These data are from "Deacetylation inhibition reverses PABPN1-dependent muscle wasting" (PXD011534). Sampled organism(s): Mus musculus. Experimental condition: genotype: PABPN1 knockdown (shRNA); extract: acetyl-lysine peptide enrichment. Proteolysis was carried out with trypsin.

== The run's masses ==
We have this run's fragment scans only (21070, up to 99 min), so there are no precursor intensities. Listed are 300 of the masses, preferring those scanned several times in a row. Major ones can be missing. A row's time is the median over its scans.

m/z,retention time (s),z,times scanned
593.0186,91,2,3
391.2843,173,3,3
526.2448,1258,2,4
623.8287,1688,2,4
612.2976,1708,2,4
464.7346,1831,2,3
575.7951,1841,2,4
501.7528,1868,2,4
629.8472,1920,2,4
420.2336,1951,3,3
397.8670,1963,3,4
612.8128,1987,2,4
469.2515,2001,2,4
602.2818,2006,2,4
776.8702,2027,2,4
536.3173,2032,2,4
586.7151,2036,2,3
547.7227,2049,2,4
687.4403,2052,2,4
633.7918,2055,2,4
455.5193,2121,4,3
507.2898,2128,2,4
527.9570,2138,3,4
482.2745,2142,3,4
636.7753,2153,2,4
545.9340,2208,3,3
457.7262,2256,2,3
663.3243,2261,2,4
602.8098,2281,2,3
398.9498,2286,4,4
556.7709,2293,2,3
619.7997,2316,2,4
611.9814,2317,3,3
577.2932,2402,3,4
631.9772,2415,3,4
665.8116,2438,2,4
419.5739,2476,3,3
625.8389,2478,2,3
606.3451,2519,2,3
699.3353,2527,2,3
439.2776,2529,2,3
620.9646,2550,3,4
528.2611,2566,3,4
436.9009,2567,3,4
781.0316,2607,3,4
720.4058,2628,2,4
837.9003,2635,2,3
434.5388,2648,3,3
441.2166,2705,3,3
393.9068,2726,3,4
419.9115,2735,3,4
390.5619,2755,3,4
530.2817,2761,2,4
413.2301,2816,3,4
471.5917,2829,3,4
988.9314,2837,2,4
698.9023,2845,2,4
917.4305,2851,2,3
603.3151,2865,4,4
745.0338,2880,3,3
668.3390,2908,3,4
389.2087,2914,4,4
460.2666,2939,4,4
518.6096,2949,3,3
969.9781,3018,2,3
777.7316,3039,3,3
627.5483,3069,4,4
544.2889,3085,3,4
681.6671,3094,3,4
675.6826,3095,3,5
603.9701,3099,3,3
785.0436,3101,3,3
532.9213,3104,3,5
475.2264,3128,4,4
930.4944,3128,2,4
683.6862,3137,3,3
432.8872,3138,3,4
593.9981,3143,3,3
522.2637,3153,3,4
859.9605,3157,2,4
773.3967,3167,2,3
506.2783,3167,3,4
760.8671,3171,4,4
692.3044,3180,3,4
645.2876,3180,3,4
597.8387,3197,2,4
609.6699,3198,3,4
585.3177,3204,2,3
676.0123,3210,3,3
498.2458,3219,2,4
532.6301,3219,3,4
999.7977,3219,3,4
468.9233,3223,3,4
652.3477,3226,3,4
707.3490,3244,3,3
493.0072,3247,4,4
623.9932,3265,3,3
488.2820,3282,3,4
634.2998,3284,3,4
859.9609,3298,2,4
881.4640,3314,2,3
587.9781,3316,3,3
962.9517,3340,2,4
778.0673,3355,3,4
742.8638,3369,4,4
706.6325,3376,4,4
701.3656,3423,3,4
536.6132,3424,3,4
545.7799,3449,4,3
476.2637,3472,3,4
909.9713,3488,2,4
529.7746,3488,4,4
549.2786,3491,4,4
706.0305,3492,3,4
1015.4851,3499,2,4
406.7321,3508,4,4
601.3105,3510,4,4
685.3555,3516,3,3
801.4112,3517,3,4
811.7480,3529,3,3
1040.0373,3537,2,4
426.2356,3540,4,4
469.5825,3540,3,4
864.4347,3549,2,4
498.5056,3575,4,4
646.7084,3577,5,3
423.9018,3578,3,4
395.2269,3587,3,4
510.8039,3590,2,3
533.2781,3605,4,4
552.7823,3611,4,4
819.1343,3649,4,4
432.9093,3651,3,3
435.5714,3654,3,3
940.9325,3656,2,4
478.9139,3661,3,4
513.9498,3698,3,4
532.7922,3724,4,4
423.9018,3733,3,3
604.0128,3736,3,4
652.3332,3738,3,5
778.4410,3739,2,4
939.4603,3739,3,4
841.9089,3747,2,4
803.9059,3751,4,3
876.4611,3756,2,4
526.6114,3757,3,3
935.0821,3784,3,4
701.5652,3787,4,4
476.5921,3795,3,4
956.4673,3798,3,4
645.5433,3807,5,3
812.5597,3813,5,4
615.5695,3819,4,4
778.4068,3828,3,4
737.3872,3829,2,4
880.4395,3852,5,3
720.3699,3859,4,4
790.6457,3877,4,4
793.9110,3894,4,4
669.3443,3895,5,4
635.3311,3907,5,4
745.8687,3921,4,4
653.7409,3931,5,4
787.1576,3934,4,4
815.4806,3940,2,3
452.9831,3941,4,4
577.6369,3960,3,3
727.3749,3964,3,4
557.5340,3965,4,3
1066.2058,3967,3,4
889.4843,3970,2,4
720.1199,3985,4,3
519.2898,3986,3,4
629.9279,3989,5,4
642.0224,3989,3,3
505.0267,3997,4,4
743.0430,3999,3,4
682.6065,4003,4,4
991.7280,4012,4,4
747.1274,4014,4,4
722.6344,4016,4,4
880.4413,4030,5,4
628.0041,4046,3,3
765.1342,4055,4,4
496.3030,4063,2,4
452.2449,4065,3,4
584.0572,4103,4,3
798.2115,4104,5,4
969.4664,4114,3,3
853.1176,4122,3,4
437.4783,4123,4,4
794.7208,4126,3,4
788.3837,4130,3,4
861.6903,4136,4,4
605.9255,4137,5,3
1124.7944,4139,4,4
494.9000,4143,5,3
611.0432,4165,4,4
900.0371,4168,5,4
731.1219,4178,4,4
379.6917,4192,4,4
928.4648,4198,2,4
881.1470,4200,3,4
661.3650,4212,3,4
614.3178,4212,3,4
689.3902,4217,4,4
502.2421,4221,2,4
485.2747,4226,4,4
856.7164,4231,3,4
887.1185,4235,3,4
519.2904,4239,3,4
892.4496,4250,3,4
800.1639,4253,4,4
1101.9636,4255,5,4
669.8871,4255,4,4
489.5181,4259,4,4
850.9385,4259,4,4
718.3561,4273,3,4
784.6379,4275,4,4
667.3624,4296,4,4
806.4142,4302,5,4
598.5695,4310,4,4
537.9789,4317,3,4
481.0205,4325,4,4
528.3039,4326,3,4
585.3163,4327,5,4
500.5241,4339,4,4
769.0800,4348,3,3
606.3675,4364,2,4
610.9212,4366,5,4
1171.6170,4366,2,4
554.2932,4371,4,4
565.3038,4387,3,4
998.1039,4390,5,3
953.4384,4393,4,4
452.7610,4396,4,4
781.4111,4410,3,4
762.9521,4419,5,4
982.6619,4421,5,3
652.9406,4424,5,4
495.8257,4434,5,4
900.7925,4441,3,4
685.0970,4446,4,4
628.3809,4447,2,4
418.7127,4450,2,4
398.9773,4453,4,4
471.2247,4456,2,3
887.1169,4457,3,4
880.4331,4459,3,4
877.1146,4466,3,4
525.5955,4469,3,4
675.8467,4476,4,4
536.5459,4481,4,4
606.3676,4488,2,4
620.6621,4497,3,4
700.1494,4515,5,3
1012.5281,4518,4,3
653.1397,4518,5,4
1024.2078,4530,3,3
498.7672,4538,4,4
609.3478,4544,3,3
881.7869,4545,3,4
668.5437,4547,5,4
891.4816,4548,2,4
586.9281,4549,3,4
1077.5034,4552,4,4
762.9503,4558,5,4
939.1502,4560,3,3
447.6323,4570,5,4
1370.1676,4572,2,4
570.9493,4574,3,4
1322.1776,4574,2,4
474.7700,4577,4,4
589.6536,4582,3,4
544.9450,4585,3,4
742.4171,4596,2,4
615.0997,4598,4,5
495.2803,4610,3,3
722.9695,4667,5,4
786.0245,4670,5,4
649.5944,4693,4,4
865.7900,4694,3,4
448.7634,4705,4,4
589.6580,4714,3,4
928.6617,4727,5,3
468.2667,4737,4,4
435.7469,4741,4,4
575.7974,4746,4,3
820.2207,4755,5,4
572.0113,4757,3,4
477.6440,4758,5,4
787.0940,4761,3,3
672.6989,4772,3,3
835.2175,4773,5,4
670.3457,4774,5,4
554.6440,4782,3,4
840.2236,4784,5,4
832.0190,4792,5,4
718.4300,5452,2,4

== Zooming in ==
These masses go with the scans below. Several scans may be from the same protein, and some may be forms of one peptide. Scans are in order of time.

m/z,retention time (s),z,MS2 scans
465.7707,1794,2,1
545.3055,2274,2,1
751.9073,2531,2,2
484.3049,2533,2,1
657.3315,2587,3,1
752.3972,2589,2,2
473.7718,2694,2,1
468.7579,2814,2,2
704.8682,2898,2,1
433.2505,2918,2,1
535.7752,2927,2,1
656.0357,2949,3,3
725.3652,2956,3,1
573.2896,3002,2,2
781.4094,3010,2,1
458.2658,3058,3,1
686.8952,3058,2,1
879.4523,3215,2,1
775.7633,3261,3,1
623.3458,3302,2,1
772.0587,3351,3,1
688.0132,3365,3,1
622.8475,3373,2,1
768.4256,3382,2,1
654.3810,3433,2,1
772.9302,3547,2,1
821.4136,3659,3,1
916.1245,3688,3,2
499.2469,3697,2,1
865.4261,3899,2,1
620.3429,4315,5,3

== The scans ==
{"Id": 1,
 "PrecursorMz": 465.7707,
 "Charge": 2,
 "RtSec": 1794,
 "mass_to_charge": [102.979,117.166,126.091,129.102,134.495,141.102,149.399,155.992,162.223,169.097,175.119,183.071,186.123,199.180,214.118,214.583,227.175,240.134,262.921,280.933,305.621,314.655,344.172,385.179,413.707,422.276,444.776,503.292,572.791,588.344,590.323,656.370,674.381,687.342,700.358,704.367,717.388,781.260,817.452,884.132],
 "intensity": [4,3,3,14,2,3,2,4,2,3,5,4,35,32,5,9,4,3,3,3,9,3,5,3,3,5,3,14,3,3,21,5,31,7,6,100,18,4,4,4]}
Assigned peaks:
* 175.119 = y1
* 503.292 = y4
* 590.323 = y5
* 704.367 = y6
* 817.452 = y7
* 227.175 = b2
* 687.342 = y6-NH3
* 344.172 = y6-NH3++
* 199.180 = a2
* 126.091 = imm(K(ac)-NH3)
Potential peptides:
- LLNSSK(+42.01)AR | 90%

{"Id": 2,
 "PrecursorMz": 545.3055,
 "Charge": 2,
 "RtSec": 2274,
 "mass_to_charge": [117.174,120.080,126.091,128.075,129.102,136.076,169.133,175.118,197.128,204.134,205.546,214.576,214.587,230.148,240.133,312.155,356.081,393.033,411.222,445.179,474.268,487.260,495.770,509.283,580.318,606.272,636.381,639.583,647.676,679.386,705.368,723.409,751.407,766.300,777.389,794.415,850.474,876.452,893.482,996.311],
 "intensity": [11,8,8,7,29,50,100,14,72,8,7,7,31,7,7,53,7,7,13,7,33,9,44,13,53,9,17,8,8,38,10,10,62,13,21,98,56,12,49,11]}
Assigned peaks:
* 175.118 = y1
* 509.283 = y3
* 580.318 = y4
* 679.386 = y5
* 794.415 = y6
* 893.482 = y7
* 495.770 = y8++
* 197.128 = b2
* 411.222 = b4
* 777.389 = y6-NH3
* 876.452 = y7-NH3
* 487.260 = y8-NH3++
* 169.133 = a2
* 312.155 = internal PVD
* 136.076 = imm(Y)
Potential peptides:
- VPVDVAYK(+43.01)R | 90%

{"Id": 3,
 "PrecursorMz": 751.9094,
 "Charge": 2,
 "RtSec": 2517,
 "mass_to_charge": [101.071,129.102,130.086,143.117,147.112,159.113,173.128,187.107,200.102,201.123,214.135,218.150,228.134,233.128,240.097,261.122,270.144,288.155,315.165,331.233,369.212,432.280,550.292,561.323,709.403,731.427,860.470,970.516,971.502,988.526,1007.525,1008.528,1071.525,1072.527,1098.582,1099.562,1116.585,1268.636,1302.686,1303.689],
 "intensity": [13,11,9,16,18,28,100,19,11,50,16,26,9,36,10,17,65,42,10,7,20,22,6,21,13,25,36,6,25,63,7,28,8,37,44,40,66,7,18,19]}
Assigned peaks:
* 147.112 = y1
* 218.150 = y2
* 331.233 = y3
* 432.280 = y4
* 561.323 = y5
* 731.427 = y6
* 860.470 = y7
* 988.526 = y8
* 1116.585 = y9
* 1302.686 = y11
* 201.123 = b2
* 288.155 = b3
* 1071.525 = b9
* 129.102 = y1-H2O
* 130.086 = y1-NH3
* 970.516 = y8-H2O
* 971.502 = y8-NH3
* 1098.582 = y9-H2O
* 1099.562 = y9-NH3
* 270.144 = b3-H2O
* 369.212 = b4-H2O
* 1268.636 = b11-NH3
* 173.128 = a2
* 159.113 = internal SV-CO
* 187.107 = internal SV
* 228.134 = internal VQ
* 315.165 = internal SVQ
* 101.071 = imm(Q)
* 143.117 = imm(K(ac))
* 1303.689 = y11 M+1
Potential peptides:
- SISVQQEK(+42.01)ETIAK | 90%

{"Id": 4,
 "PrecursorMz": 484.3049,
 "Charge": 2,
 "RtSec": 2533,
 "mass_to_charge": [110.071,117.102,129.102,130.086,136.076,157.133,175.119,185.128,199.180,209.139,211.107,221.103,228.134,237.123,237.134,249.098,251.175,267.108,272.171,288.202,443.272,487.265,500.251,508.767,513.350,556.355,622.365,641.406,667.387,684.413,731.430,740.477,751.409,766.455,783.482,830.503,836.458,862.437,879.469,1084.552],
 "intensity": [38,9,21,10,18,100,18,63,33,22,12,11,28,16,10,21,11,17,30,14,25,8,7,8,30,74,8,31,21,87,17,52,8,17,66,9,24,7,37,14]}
Assigned peaks:
* 175.119 = y1
* 272.171 = y2
* 443.272 = y3
* 556.355 = y4
* 684.413 = y5
* 783.482 = y6
* 185.128 = b2
* 667.387 = y5-NH3
* 766.455 = y6-NH3
* 157.133 = a2
* 228.134 = internal VQ
Potential peptides:
- AIVQLK(+43.01)PR | 90%

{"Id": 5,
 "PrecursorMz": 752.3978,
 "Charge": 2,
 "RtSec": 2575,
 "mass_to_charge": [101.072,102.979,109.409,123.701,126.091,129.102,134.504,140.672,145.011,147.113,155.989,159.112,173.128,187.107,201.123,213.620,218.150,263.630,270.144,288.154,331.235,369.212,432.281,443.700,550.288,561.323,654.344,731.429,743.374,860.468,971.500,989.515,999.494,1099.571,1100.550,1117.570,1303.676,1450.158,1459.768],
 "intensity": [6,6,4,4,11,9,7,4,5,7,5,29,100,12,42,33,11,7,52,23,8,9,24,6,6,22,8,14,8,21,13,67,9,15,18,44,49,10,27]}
Relative to scan 3, this peptide measures about 0.98 Da heavier. Recurring here: that scan's b2, b3, y1, y2, y3, y4 and y5. Moved by the same mass: that scan's y8 to 989.515, y11 to 1303.676.
Assigned peaks:
* 147.113 = y1
* 218.150 = y2
* 331.235 = y3
* 432.281 = y4
* 561.323 = y5
* 989.515 = y8
* 1303.676 = y11
* 201.123 = b2
* 288.154 = b3
* 129.102 = y1-H2O
* 1099.571 = y9-H2O
* 1100.550 = y9-NH3
* 550.288 = y9-H2O++
* 270.144 = b3-H2O
* 369.212 = b4-H2O
* 173.128 = a2
* 159.112 = internal SV-CO
* 187.107 = internal SV
* 101.072 = imm(Q)
Potential peptides:
- SISVQQEK(+43.01)ETIAK | 90%

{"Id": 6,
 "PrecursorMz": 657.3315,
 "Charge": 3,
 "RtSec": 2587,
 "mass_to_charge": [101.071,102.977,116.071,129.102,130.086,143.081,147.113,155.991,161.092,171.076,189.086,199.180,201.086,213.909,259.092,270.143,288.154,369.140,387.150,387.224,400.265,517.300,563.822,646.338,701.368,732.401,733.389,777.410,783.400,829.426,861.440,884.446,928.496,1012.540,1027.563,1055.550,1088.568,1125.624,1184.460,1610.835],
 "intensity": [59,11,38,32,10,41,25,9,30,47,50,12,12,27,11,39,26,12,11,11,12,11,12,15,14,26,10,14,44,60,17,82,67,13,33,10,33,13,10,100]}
Assigned peaks:
* 147.113 = y1
* 517.300 = y4
* 646.338 = y5
* 783.400 = y6
* 884.446 = y7
* 189.086 = b2
* 129.102 = y1-H2O
* 130.086 = y1-NH3
* 171.076 = b2-H2O
* 161.092 = a2
* 369.140 = internal EEQ-H2O
* 387.150 = internal EEQ
* 101.071 = imm(Q)
Potential peptides:
- STQGAEEVLK(+42.01)THEEQLK via the M+1 peak | 85%
- none of these | 15%

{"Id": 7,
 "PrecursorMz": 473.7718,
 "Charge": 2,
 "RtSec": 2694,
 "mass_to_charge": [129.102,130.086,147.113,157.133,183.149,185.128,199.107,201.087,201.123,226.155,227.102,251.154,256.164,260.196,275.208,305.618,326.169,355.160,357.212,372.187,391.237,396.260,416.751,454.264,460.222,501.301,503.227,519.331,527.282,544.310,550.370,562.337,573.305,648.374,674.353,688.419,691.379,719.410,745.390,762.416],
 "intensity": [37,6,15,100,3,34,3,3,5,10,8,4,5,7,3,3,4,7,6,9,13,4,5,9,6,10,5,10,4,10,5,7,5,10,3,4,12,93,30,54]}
Assigned peaks:
* 147.113 = y1
* 260.196 = y2
* 391.237 = y3
* 562.337 = y4
* 691.379 = y5
* 762.416 = y6
* 185.128 = b2
* 256.164 = b3
* 129.102 = y1-H2O
* 130.086 = y1-NH3
* 674.353 = y5-NH3
* 745.390 = y6-NH3
* 157.133 = a2
* 201.087 = internal AE
* 372.187 = internal AEK(+43.01)
* 503.227 = internal AEK(+43.01)M
Potential peptides:
- ALAEK(+43.01)MLK | 90%

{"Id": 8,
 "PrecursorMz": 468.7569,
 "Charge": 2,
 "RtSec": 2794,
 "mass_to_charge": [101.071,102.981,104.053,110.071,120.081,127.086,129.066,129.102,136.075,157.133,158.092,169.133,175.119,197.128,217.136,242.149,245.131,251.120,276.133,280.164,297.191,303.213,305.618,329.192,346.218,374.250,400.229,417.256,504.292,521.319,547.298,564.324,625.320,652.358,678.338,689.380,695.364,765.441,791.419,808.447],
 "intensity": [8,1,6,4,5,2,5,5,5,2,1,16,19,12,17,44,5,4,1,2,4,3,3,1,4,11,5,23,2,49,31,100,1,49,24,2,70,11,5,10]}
Assigned peaks:
* 175.119 = y1
* 346.218 = y2
* 417.256 = y3
* 564.324 = y4
* 695.364 = y5
* 808.447 = y6
* 129.066 = b2
* 242.149 = b3
* 158.092 = y1-NH3
* 329.192 = y2-NH3
* 400.229 = y3-NH3
* 547.298 = y4-NH3
* 678.338 = y5-NH3
* 791.419 = y6-NH3
* 101.071 = a2
* 217.136 = internal LM-CO
* 245.131 = internal LM
* 104.053 = imm(M)
* 120.081 = imm(F)
Potential peptides:
- GALMFAK(+43.01)R | 90%

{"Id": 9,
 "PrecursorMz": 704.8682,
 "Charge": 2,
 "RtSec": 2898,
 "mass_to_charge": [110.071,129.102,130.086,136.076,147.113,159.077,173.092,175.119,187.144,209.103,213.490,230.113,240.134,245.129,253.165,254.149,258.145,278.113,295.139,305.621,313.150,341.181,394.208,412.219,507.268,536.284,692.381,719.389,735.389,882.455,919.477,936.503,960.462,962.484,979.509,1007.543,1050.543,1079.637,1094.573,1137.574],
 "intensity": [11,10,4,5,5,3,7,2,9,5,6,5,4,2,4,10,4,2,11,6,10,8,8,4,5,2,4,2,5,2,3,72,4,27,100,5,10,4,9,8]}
Assigned peaks:
* 175.119 = y1
* 507.268 = y4
* 735.389 = y6
* 882.455 = y7
* 979.509 = y8
* 1050.543 = y9
* 1137.574 = y10
* 173.092 = b2
* 962.484 = y8-NH3
* 254.149 = b3-H2O
* 341.181 = b4-H2O
* 412.219 = b5-H2O
* 159.077 = internal SA
* 240.134 = internal VSA-H2O
* 245.129 = internal PF
* 258.145 = internal VSA
Potential peptides:
- ATVSAPFGK(+43.01)FQGR | 90%

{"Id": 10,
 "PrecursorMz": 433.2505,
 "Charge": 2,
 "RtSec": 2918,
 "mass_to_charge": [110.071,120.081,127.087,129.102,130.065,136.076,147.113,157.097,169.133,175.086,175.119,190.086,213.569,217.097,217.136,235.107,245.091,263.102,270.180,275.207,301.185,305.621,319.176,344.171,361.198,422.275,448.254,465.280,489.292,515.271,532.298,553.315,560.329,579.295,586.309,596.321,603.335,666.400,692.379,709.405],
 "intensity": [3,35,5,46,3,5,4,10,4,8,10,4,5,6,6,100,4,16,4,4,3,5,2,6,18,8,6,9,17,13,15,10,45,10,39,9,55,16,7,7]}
Assigned peaks:
* 147.113 = y1
* 465.280 = y3
* 596.321 = y4
* 709.405 = y5
* 157.097 = b2
* 270.180 = b3
* 301.185 = y2-NH3
* 448.254 = y3-NH3
* 579.295 = y4-NH3
* 692.379 = y5-NH3
* 129.102 = a2
* 120.081 = imm(F)
Potential peptides:
- GVLMFK(+43.01)K | 55%
- none of these | 45%

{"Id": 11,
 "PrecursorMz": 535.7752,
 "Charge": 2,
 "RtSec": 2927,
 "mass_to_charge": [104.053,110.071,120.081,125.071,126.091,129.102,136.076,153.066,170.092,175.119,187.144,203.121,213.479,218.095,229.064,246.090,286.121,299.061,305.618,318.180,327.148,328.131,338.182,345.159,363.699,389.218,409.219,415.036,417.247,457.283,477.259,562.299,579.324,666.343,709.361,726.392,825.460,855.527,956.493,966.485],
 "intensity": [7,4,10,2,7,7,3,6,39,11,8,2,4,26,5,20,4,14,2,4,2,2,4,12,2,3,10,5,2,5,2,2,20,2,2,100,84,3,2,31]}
Assigned peaks:
* 175.119 = y1
* 338.182 = y2
* 409.219 = y3
* 579.324 = y4
* 726.392 = y5
* 363.699 = y5++
* 825.460 = y6
* 956.493 = y7
* 246.090 = b2
* 345.159 = b3
* 562.299 = y4-NH3
* 709.361 = y5-NH3
* 229.064 = b2-NH3
* 327.148 = b3-H2O
* 328.131 = b3-NH3
* 218.095 = a2
* 318.180 = internal FK(+42.01)
* 389.218 = internal FK(+42.01)A
* 417.247 = internal VFK(+42.01)
* 104.053 = imm(M)
* 120.081 = imm(F)
* 126.091 = imm(K(ac)-NH3)
* 136.076 = imm(Y)
Potential peptides:
- NMVFK(+42.01)AYR | 99%

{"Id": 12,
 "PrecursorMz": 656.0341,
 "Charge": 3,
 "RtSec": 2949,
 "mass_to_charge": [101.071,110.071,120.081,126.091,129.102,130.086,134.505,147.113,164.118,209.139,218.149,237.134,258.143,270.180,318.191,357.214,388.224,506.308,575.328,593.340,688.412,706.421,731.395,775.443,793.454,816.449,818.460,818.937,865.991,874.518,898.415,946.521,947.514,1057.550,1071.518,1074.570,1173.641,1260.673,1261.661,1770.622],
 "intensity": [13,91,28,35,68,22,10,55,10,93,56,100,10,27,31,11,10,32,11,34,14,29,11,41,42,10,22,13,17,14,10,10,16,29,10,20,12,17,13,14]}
Assigned peaks:
* 147.113 = y1
* 218.149 = y2
* 818.460 = y7
* 946.521 = y8
* 1074.570 = y9
* 1173.641 = y10
* 1260.673 = y11
* 237.134 = b2
* 506.308 = b4
* 593.340 = b5
* 706.421 = b6
* 793.454 = b7
* 129.102 = y1-H2O
* 130.086 = y1-NH3
* 1057.550 = y9-NH3
* 318.191 = b3-H2O
* 575.328 = b5-H2O
* 688.412 = b6-H2O
* 775.443 = b7-H2O
* 388.224 = b7-H2O++
* 874.518 = b8-H2O
* 209.139 = a2
* 258.143 = internal K(+42.01)S
* 270.180 = internal VK(+42.01)
* 357.214 = internal VK(+42.01)S
* 101.071 = imm(Q)
* 110.071 = imm(H)
* 126.091 = imm(K(ac)-NH3)
Potential peptides:
- HVVK(+42.01)SISVQQEKETIAK | 99%

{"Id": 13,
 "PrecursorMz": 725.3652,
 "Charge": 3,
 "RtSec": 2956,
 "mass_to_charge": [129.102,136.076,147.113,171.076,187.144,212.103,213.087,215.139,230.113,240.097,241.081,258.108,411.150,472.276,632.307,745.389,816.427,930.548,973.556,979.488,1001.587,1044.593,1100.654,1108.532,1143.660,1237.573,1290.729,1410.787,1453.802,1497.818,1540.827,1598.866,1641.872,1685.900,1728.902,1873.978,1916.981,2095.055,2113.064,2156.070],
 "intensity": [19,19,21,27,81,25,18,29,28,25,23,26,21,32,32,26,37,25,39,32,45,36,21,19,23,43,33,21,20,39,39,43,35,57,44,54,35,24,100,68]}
Assigned peaks:
* 147.113 = y1
* 973.556 = y8
* 1044.593 = y9
* 1143.660 = y10
* 1290.729 = y11
* 1453.802 = y12
* 1540.827 = y13
* 1641.872 = y14
* 1728.902 = y15
* 1916.981 = y17
* 258.108 = b2
* 129.102 = y1-H2O
* 240.097 = b2-H2O
* 241.081 = b2-NH3
* 230.113 = a2
* 136.076 = imm(Y)
Potential peptides:
- QESTSTSYFVAPRPK(+43.01)FSAK | 85%
- none of these | 15%

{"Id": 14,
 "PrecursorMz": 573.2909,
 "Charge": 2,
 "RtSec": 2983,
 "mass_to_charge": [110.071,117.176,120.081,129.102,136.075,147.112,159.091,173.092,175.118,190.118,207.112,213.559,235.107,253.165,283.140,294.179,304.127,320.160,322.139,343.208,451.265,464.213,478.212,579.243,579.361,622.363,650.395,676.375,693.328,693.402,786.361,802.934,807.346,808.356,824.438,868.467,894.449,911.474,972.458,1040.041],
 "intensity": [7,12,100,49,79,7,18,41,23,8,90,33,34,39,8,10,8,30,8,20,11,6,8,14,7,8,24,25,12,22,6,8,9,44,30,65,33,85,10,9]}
Assigned peaks:
* 175.118 = y1
* 451.265 = y3
* 622.363 = y4
* 693.402 = y5
* 824.438 = y6
* 911.474 = y7
* 235.107 = b2
* 322.139 = b3
* 676.375 = y5-NH3
* 894.449 = y7-NH3
* 304.127 = b3-H2O
* 207.112 = a2
* 136.075 = imm(Y)
Potential peptides:
- AYSMAK(+43.01)YLR | 90%

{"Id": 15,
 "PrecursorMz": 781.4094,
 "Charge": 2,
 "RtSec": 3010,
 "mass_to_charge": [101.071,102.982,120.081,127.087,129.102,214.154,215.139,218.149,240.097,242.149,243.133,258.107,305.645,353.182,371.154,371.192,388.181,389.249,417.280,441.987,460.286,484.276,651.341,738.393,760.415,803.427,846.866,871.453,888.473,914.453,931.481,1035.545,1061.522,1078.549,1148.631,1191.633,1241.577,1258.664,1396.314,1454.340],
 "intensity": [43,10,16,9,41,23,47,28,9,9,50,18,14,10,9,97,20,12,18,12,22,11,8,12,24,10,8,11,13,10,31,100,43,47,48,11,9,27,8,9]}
Assigned peaks:
* 218.149 = y2
* 389.249 = y3
* 460.286 = y4
* 803.427 = y7
* 931.481 = y8
* 1078.549 = y9
* 1191.633 = y10
* 243.133 = b2
* 371.192 = b3
* 484.276 = b4
* 129.102 = y1-H2O
* 914.453 = y8-NH3
* 1061.522 = y9-NH3
* 651.341 = y11-H2O++
* 353.182 = b3-H2O
* 215.139 = a2
* 214.154 = internal QL-CO
* 240.097 = internal EQ-H2O
* 242.149 = internal QL
* 258.107 = internal EQ
* 101.071 = imm(Q)
* 120.081 = imm(F)
Potential peptides:
- LEQLFQDEVAK(+43.01)AK | 90%

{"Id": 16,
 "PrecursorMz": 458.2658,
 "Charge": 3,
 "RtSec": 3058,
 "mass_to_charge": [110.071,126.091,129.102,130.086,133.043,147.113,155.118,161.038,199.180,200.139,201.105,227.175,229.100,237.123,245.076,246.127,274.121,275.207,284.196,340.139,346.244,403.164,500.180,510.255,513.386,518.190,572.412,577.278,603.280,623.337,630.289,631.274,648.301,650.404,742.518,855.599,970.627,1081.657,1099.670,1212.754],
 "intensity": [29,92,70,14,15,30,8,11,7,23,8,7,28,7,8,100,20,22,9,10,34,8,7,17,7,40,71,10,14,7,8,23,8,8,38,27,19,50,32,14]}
Assigned peaks:
* 147.113 = y1
* 275.207 = y2
* 346.244 = y3
* 572.412 = y5
* 742.518 = y6
* 855.599 = y7
* 970.627 = y8
* 1099.670 = y9
* 1212.754 = y10
* 274.121 = b2
* 403.164 = b3
* 518.190 = b4
* 631.274 = b5
* 129.102 = y1-H2O
* 130.086 = y1-NH3
* 1081.657 = y9-H2O
* 500.180 = b4-H2O
* 133.043 = a1
* 246.127 = a2
* 603.280 = a5
* 199.180 = internal LL-CO
* 200.139 = internal AK
* 227.175 = internal LL
* 245.076 = internal ED
* 284.196 = internal LK(+42.01)
* 126.091 = imm(K(ac)-NH3)
Potential peptides:
- C(+57.02)IEDLK(+42.01)LLAKK | 99%

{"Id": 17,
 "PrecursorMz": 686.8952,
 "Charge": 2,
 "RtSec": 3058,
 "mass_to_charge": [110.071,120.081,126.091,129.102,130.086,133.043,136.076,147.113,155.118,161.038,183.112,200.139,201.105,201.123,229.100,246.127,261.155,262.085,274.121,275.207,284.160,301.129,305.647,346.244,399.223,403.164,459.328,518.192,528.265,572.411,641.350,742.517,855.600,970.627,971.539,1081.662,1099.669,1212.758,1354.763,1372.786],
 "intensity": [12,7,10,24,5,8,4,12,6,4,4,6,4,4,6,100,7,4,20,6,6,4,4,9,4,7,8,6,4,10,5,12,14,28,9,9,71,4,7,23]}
Same neutral mass as scan 16, in a different charge state and at about the same time. Shared peaks include scan 16's y2, y3, y5, y6, y7, y8, y9 and y10.
Assigned peaks:
* 147.113 = y1
* 275.207 = y2
* 346.244 = y3
* 459.328 = y4
* 572.411 = y5
* 742.517 = y6
* 855.600 = y7
* 970.627 = y8
* 1099.669 = y9
* 1212.758 = y10
* 274.121 = b2
* 403.164 = b3
* 518.192 = b4
* 129.102 = y1-H2O
* 130.086 = y1-NH3
* 1081.662 = y9-H2O
* 133.043 = a1
* 246.127 = a2
* 1372.786 = precursor
* 200.139 = internal AK
* 399.223 = internal DLK(+42.01)
* 528.265 = internal EDLK(+42.01)
* 126.091 = imm(K(ac)-NH3)
Potential peptides:
- C(+57.02)IEDLK(+42.01)LLAKK | 99%

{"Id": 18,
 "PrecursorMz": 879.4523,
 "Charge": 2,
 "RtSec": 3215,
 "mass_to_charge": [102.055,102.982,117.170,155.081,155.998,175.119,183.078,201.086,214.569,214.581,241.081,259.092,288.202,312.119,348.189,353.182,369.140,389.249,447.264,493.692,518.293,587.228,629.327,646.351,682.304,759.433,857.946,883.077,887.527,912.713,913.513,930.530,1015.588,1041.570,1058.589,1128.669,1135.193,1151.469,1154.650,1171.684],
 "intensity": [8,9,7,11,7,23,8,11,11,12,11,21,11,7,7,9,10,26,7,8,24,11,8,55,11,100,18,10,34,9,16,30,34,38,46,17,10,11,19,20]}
Assigned peaks:
* 175.119 = y1
* 288.202 = y2
* 389.249 = y3
* 518.293 = y4
* 646.351 = y5
* 759.433 = y6
* 930.530 = y7
* 1058.589 = y8
* 1171.684 = y9
* 201.086 = b2
* 587.228 = b5
* 629.327 = y5-NH3
* 913.513 = y7-NH3
* 1041.570 = y8-NH3
* 1154.650 = y9-NH3
* 183.078 = b2-H2O
* 312.119 = b3-H2O
* 682.304 = b6-H2O
* 102.055 = a1
* 241.081 = internal EE-H2O
* 259.092 = internal EE
Potential peptides:
- EAEEQLQK(+43.01)LQETLR | 90%

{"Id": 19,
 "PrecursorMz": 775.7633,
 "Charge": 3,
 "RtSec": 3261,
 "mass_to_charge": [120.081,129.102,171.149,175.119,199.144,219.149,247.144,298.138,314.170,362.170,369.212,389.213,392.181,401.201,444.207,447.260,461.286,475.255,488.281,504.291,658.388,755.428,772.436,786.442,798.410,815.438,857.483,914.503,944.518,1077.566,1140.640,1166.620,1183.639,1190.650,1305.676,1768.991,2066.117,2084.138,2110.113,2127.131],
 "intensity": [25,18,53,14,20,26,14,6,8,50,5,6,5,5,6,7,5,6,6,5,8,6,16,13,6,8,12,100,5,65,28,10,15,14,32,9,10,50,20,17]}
Assigned peaks: no assignments
Potential peptides: none found

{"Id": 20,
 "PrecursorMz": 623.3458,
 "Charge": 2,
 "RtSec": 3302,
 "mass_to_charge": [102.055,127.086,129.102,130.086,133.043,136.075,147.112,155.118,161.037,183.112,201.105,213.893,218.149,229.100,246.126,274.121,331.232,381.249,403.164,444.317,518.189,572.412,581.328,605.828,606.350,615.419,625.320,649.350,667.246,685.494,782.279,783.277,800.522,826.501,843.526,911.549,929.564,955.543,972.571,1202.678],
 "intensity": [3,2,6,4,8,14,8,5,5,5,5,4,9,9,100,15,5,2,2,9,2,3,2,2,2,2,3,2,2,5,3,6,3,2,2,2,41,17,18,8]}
Compared with scan 16, this peptide measures about 127.10 Da lighter. The peaks in common include that scan's b2, b3, b4 and y1. Moved by the same mass: scan 16's y6 to 615.419 (y5 here), y8 to 843.526 (y7 here), y9 to 972.571 (y8 here).
Assigned peaks:
* 147.112 = y1
* 218.149 = y2
* 331.232 = y3
* 444.317 = y4
* 615.419 = y5
* 843.526 = y7
* 972.571 = y8
* 274.121 = b2
* 403.164 = b3
* 518.189 = b4
* 129.102 = y1-H2O
* 130.086 = y1-NH3
* 826.501 = y7-NH3
* 955.543 = y8-NH3
* 133.043 = a1
* 246.126 = a2
* 102.055 = imm(E)
Potential peptides:
- C(+57.02)IEDLK(+43.01)LLAK | 90%

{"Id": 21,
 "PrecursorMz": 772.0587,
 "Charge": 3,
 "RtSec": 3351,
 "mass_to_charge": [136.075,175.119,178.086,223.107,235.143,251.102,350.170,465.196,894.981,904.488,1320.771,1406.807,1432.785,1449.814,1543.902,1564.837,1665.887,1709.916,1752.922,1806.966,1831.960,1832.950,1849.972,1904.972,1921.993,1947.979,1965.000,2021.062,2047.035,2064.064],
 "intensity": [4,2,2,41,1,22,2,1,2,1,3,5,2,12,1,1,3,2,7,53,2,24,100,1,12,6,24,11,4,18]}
Assigned peaks:
* 175.119 = y1
* 1320.771 = y10
* 1449.814 = y11
* 1564.837 = y12
* 1665.887 = y13
* 1752.922 = y14
* 1849.972 = y15
* 1965.000 = y16
* 2064.064 = y17
* 251.102 = b2
* 350.170 = b3
* 465.196 = b4
* 1432.785 = y11-NH3
* 1831.960 = y15-H2O
* 1832.950 = y15-NH3
* 1947.979 = y16-NH3
* 2047.035 = y17-NH3
* 223.107 = a2
* 136.075 = imm(Y)
Potential peptides:
- SYVDPSTDERLSYTQLLK(+43.01)R | 30%
- none of these | 70%

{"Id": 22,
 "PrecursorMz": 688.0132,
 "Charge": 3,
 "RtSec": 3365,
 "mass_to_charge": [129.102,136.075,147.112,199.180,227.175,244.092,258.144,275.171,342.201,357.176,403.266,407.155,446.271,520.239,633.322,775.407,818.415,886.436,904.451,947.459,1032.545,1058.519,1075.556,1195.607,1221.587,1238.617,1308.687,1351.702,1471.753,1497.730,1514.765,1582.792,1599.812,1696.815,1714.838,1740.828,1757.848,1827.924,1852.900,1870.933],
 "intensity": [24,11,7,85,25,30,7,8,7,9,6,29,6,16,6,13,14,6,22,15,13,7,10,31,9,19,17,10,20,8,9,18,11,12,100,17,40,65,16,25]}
Assigned peaks:
* 520.239 = y4
* 947.459 = y8
* 1075.556 = y9
* 244.092 = b2
* 1058.519 = y9-NH3
Potential peptides:
- (+43.01)-AEMEVLLASKARAEEESR | 35%
- none of these | 65%

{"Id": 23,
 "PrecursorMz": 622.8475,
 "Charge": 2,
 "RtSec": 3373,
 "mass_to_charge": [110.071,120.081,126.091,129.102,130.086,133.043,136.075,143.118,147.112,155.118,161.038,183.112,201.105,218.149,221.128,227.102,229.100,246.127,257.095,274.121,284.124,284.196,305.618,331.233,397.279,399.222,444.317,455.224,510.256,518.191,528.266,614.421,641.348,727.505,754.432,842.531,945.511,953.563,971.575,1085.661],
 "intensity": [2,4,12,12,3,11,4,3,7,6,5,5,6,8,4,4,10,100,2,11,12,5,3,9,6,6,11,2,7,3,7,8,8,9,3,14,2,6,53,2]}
Against scan 16, the neutral mass is about 128.10 Da lighter. Shared peaks include scan 16's b2, b4 and y1. Shifted by that mass: scan 16's y3 to 218.149 (y2 here), y5 to 444.317 (y4 here), y6 to 614.421 (y5 here), y7 to 727.505 (y6 here), y8 to 842.531 (y7 here).
Assigned peaks:
* 147.112 = y1
* 218.149 = y2
* 331.233 = y3
* 444.317 = y4
* 614.421 = y5
* 727.505 = y6
* 842.531 = y7
* 971.575 = y8
* 274.121 = b2
* 518.191 = b4
* 129.102 = y1-H2O
* 130.086 = y1-NH3
* 953.563 = y8-H2O
* 133.043 = a1
* 246.127 = a2
* 284.196 = internal LK(+42.01)
* 397.279 = internal LK(+42.01)L
* 399.222 = internal DLK(+42.01)
* 528.266 = internal EDLK(+42.01)
* 126.091 = imm(K(ac)-NH3)
* 143.118 = imm(K(ac))
Potential peptides:
- C(+57.02)IEDLK(+42.01)LLAK | 99%

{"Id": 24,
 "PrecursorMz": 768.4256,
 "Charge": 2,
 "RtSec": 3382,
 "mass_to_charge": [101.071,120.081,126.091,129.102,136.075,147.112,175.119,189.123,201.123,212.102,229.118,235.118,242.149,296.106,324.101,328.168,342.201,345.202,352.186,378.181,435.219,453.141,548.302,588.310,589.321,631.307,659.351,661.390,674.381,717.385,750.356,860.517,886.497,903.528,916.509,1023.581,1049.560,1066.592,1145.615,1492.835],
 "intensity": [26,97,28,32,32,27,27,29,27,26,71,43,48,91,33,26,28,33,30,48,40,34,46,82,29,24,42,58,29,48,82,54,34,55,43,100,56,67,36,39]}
Assigned peaks:
* 147.112 = y1
* 435.219 = y4
* 548.302 = y5
* 661.390 = y6
* 903.528 = y8
* 1066.592 = y9
* 229.118 = b2
* 342.201 = b3
* 129.102 = y1-H2O
* 886.497 = y8-NH3
* 1049.560 = y9-NH3
* 201.123 = a2
* 101.071 = imm(Q)
* 136.075 = imm(Y)
Potential peptides:
- LDLQYAK(+43.01)LLNSSK | 90%

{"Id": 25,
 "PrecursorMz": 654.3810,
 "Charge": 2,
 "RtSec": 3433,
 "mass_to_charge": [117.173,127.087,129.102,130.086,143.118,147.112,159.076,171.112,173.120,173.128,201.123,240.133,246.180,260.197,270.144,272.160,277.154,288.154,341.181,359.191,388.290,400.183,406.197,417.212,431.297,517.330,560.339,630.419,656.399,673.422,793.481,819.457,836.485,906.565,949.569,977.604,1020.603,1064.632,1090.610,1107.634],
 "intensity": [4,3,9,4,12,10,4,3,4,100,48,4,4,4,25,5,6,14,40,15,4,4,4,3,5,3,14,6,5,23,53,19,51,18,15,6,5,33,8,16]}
Assigned peaks:
* 147.112 = y1
* 260.197 = y2
* 431.297 = y3
* 560.339 = y4
* 673.422 = y5
* 836.485 = y6
* 949.569 = y7
* 1020.603 = y8
* 1107.634 = y9
* 201.123 = b2
* 288.154 = b3
* 359.191 = b4
* 129.102 = y1-H2O
* 130.086 = y1-NH3
* 656.399 = y5-NH3
* 819.457 = y6-NH3
* 1090.610 = y9-NH3
* 270.144 = b3-H2O
* 341.181 = b4-H2O
* 173.128 = a2
* 159.076 = internal SA
* 272.160 = internal LSA
* 277.154 = internal IY
* 406.197 = internal YLE
Potential peptides:
- SLSAIYLEK(+43.01)LK | 90%

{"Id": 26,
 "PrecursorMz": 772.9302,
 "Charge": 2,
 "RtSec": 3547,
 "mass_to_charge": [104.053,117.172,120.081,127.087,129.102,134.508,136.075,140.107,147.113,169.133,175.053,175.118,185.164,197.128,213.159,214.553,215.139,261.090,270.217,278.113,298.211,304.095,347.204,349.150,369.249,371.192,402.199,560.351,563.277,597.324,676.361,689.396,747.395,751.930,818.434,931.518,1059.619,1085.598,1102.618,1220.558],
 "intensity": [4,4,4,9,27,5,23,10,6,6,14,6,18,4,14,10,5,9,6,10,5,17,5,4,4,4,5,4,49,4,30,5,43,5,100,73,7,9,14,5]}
Assigned peaks:
* 175.118 = y1
* 347.204 = y3
* 563.277 = y5
* 676.361 = y6
* 747.395 = y7
* 818.434 = y8
* 931.518 = y9
* 213.159 = b2
* 185.164 = a2
* 197.128 = internal LT-H2O
* 215.139 = internal LT
* 369.249 = internal LAAI
Potential peptides:
- VLTEK(+42.01)LAAISEATR via the M+1 peak | 90%

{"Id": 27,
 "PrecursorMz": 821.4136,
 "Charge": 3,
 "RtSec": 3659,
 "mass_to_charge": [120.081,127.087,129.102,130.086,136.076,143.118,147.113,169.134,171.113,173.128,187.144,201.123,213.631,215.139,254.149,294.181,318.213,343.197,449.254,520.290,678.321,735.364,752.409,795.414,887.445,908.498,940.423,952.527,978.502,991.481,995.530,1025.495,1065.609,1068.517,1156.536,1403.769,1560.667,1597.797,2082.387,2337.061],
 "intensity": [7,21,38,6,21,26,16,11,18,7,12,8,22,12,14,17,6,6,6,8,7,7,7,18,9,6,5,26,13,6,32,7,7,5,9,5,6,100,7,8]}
Assigned peaks:
* 147.113 = y1
* 318.213 = y2
* 449.254 = y3
* 520.290 = y4
* 795.414 = y6
* 908.498 = y7
* 995.530 = y8
* 171.113 = b2
* 735.364 = b7
* 129.102 = y1-H2O
* 130.086 = y1-NH3
* 978.502 = y8-NH3
* 254.149 = b3-H2O
* 143.118 = a2
* 120.081 = imm(F)
* 136.076 = imm(Y)
Potential peptides:
- AVTGYKDPYSGNTISLFQAMK(+43.01)K | 40%
- none of these | 60%

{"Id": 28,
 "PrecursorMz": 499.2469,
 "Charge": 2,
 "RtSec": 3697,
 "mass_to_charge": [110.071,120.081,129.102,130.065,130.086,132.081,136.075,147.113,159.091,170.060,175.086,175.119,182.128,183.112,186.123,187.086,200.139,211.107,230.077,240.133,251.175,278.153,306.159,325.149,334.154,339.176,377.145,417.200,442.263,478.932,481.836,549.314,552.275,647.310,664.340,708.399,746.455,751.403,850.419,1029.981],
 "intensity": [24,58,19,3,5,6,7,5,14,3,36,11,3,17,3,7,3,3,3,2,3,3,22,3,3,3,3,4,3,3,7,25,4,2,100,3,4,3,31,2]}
Assigned peaks:
* 175.119 = y1
* 549.314 = y4
* 664.340 = y5
* 850.419 = y6
* 334.154 = b2
* 647.310 = y5-NH3
* 417.200 = y6-NH3++
* 306.159 = a2
* 230.077 = internal DN
* 377.145 = internal DNF
* 120.081 = imm(F)
* 159.091 = imm(W)
Potential peptides:
- FWDNFLR | 65%
- none of these | 35%

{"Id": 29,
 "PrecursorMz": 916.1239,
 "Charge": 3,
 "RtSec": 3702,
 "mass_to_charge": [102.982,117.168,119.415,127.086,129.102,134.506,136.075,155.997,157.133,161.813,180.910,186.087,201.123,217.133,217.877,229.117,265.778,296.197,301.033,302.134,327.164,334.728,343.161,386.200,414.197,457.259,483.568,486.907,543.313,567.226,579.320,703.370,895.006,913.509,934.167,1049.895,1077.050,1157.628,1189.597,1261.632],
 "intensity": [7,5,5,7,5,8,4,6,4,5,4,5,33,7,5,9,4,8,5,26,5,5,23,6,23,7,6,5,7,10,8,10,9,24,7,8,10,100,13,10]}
Assigned peaks:
* 703.370 = y6
* 913.509 = y8
* 457.259 = y8++
* 1157.628 = y10
* 579.320 = y10++
* 229.117 = b2
* 343.161 = b3
* 414.197 = b4
* 1077.050 = y19-NH3++
* 201.123 = a2
* 386.200 = a4
* 186.087 = internal NA
* 136.075 = imm(Y)
Potential peptides:
- DINAYN(+0.98)GETPTEK(+42.01)LPFPIIDDKGR | 65%
- DINAYNGETPTEK(+42.01)LPFPIIDDKGR via the M+1 peak | 25%
Deamidation and a 13C precursor both add about 1 Da.

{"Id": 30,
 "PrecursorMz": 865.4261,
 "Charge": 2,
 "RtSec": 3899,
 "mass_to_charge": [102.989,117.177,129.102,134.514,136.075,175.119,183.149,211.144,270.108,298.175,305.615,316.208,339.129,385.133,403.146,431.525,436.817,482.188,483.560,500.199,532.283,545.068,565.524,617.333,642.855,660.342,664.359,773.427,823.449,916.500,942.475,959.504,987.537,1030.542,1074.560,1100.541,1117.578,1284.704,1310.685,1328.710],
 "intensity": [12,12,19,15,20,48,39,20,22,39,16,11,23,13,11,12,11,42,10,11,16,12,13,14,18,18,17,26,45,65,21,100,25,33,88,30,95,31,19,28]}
Assigned peaks:
* 175.119 = y1
* 532.283 = y4
* 660.342 = y5
* 773.427 = y6
* 959.504 = y7
* 1030.542 = y8
* 1117.578 = y9
* 664.359 = y11++
* 403.146 = b4
* 500.199 = b5
* 942.475 = y7-NH3
* 1100.541 = y9-NH3
* 1310.685 = y11-NH3
* 270.108 = b3-H2O
* 385.133 = b4-H2O
* 482.188 = b5-H2O
* 183.149 = internal PL-CO
* 211.144 = internal PL
* 298.175 = internal PLS
Potential peptides:
- ESADPLSAWLQDAK(+43.01)R | 90%

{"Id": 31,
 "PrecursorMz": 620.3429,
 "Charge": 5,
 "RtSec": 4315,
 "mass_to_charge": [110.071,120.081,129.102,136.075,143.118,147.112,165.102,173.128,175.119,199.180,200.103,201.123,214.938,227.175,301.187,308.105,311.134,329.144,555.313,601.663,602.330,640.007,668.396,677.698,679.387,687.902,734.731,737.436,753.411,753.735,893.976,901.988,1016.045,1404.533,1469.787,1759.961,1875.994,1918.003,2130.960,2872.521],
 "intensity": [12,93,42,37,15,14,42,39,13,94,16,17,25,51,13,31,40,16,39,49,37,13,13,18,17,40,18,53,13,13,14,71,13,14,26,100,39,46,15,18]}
Assigned peaks:
* 175.119 = y1
* 679.387 = y5
* 1469.787 = y12
* 901.988 = y15++
* 601.663 = y15+++
* 1918.003 = y16
* 640.007 = y16+++
* 1016.045 = y17++
* 677.698 = y17+++
* 753.411 = y20+++
* 227.175 = b2
* 555.313 = b5
* 668.396 = b6
* 165.102 = y2-NH3++
* 199.180 = a2
* 200.103 = internal AQ
* 311.134 = internal EAQ-H2O
* 329.144 = internal EAQ
* 110.071 = imm(H)
* 136.075 = imm(Y)
Potential peptides:
- LLEAQIATGGIIDPVHSHRVPVDVAYK(+43.01)R | 30%
- none of these | 70%

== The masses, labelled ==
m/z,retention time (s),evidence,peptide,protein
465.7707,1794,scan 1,LLNSSK(+42.01)AR,Plec
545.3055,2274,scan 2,VPVDVAYK(+43.01)R,Plec
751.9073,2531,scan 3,SISVQQEK(+42.01)ETIAK,Atp5pb
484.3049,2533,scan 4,AIVQLK(+43.01)PR,Plec
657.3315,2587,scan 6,STQGAEEVLK(+42.01)THEEQLK via the M+1 peak,Plec
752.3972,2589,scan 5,SISVQQEK(+43.01)ETIAK,Atp5pb
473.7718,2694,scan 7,ALAEK(+43.01)MLK,Plec
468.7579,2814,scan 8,GALMFAK(+43.01)R,Synpo2
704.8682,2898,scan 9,ATVSAPFGK(+43.01)FQGR,Plec
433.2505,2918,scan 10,GVLMFK(+43.01)K (uncertain),"Synpo2 (or a close relative), if the peptide is right"
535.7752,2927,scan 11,NMVFK(+42.01)AYR,Ndufb6
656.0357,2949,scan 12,HVVK(+42.01)SISVQQEKETIAK,Atp5pb
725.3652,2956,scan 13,QESTSTSYFVAPRPK(+43.01)FSAK,Synpo2
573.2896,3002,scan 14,AYSMAK(+43.01)YLR,Pfn2
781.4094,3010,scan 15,LEQLFQDEVAK(+43.01)AK,Plec
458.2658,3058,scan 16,C(+57.02)IEDLK(+42.01)LLAKK,Atp5pb
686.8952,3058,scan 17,C(+57.02)IEDLK(+42.01)LLAKK,Atp5pb
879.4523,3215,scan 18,EAEEQLQK(+43.01)LQETLR,Plec
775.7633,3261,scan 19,unknown,-
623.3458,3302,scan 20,C(+57.02)IEDLK(+43.01)LLAK,Atp5pb
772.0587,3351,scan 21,SYVDPSTDERLSYTQLLK(+43.01)R (only a guess),"Plec, if the peptide is right"
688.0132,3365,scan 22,(+43.01)-AEMEVLLASKARAEEESR (only a guess),"Plec, if the peptide is right"
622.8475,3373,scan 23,C(+57.02)IEDLK(+42.01)LLAK,Atp5pb
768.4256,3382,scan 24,LDLQYAK(+43.01)LLNSSK,Plec
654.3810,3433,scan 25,SLSAIYLEK(+43.01)LK,Plec
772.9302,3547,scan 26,VLTEK(+42.01)LAAISEATR via the M+1 peak,Plec
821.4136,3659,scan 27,AVTGYKDPYSGNTISLFQAMK(+43.01)K (only a guess),"Plec, if the peptide is right"
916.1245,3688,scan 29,DINAYN(+0.98)GETPTEK(+42.01)LPFPIIDDKGR (uncertain),Prdx6
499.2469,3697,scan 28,FWDNFLR (uncertain),"Ndufb6, if the peptide is right"
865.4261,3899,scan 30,ESADPLSAWLQDAK(+43.01)R,Plec
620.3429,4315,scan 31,LLEAQIATGGIIDPVHSHRVPVDVAYK(+43.01)R (only a guess),"Plec, if the peptide is right"

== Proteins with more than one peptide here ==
- Scans 1, 2, 4, 6, 7, 9, 15, 18, 24, 25, 26 and 30: 12 peptides of Plectin (Plec, Q9QXS1). These scans cover residues 742-756, 878-891, 935-942, 1224-1234, 1242-1258, 1359-1373, 1979-1992, 2451-2458, 2661-2673, 2968-2976 and 3052-3064 of its 4691 residues. Scans 21, 22, 27 and 31 may belong here too.
- Scans 3, 5, 12, 16, 17, 20 and 23: 4 peptides of ATP synthase peripheral stalk subunit b, mitochondrial (Atp5pb, Q9CQQ7). These scans cover residues 222-249 of its 256 residues.
- Scans 8 and 13: 2 peptides of Synaptopodin-2 (Synpo2, Q91YE8). These scans cover residues 484-491 and 1053-1071 of its 1087 residues. Scan 10 may belong here too.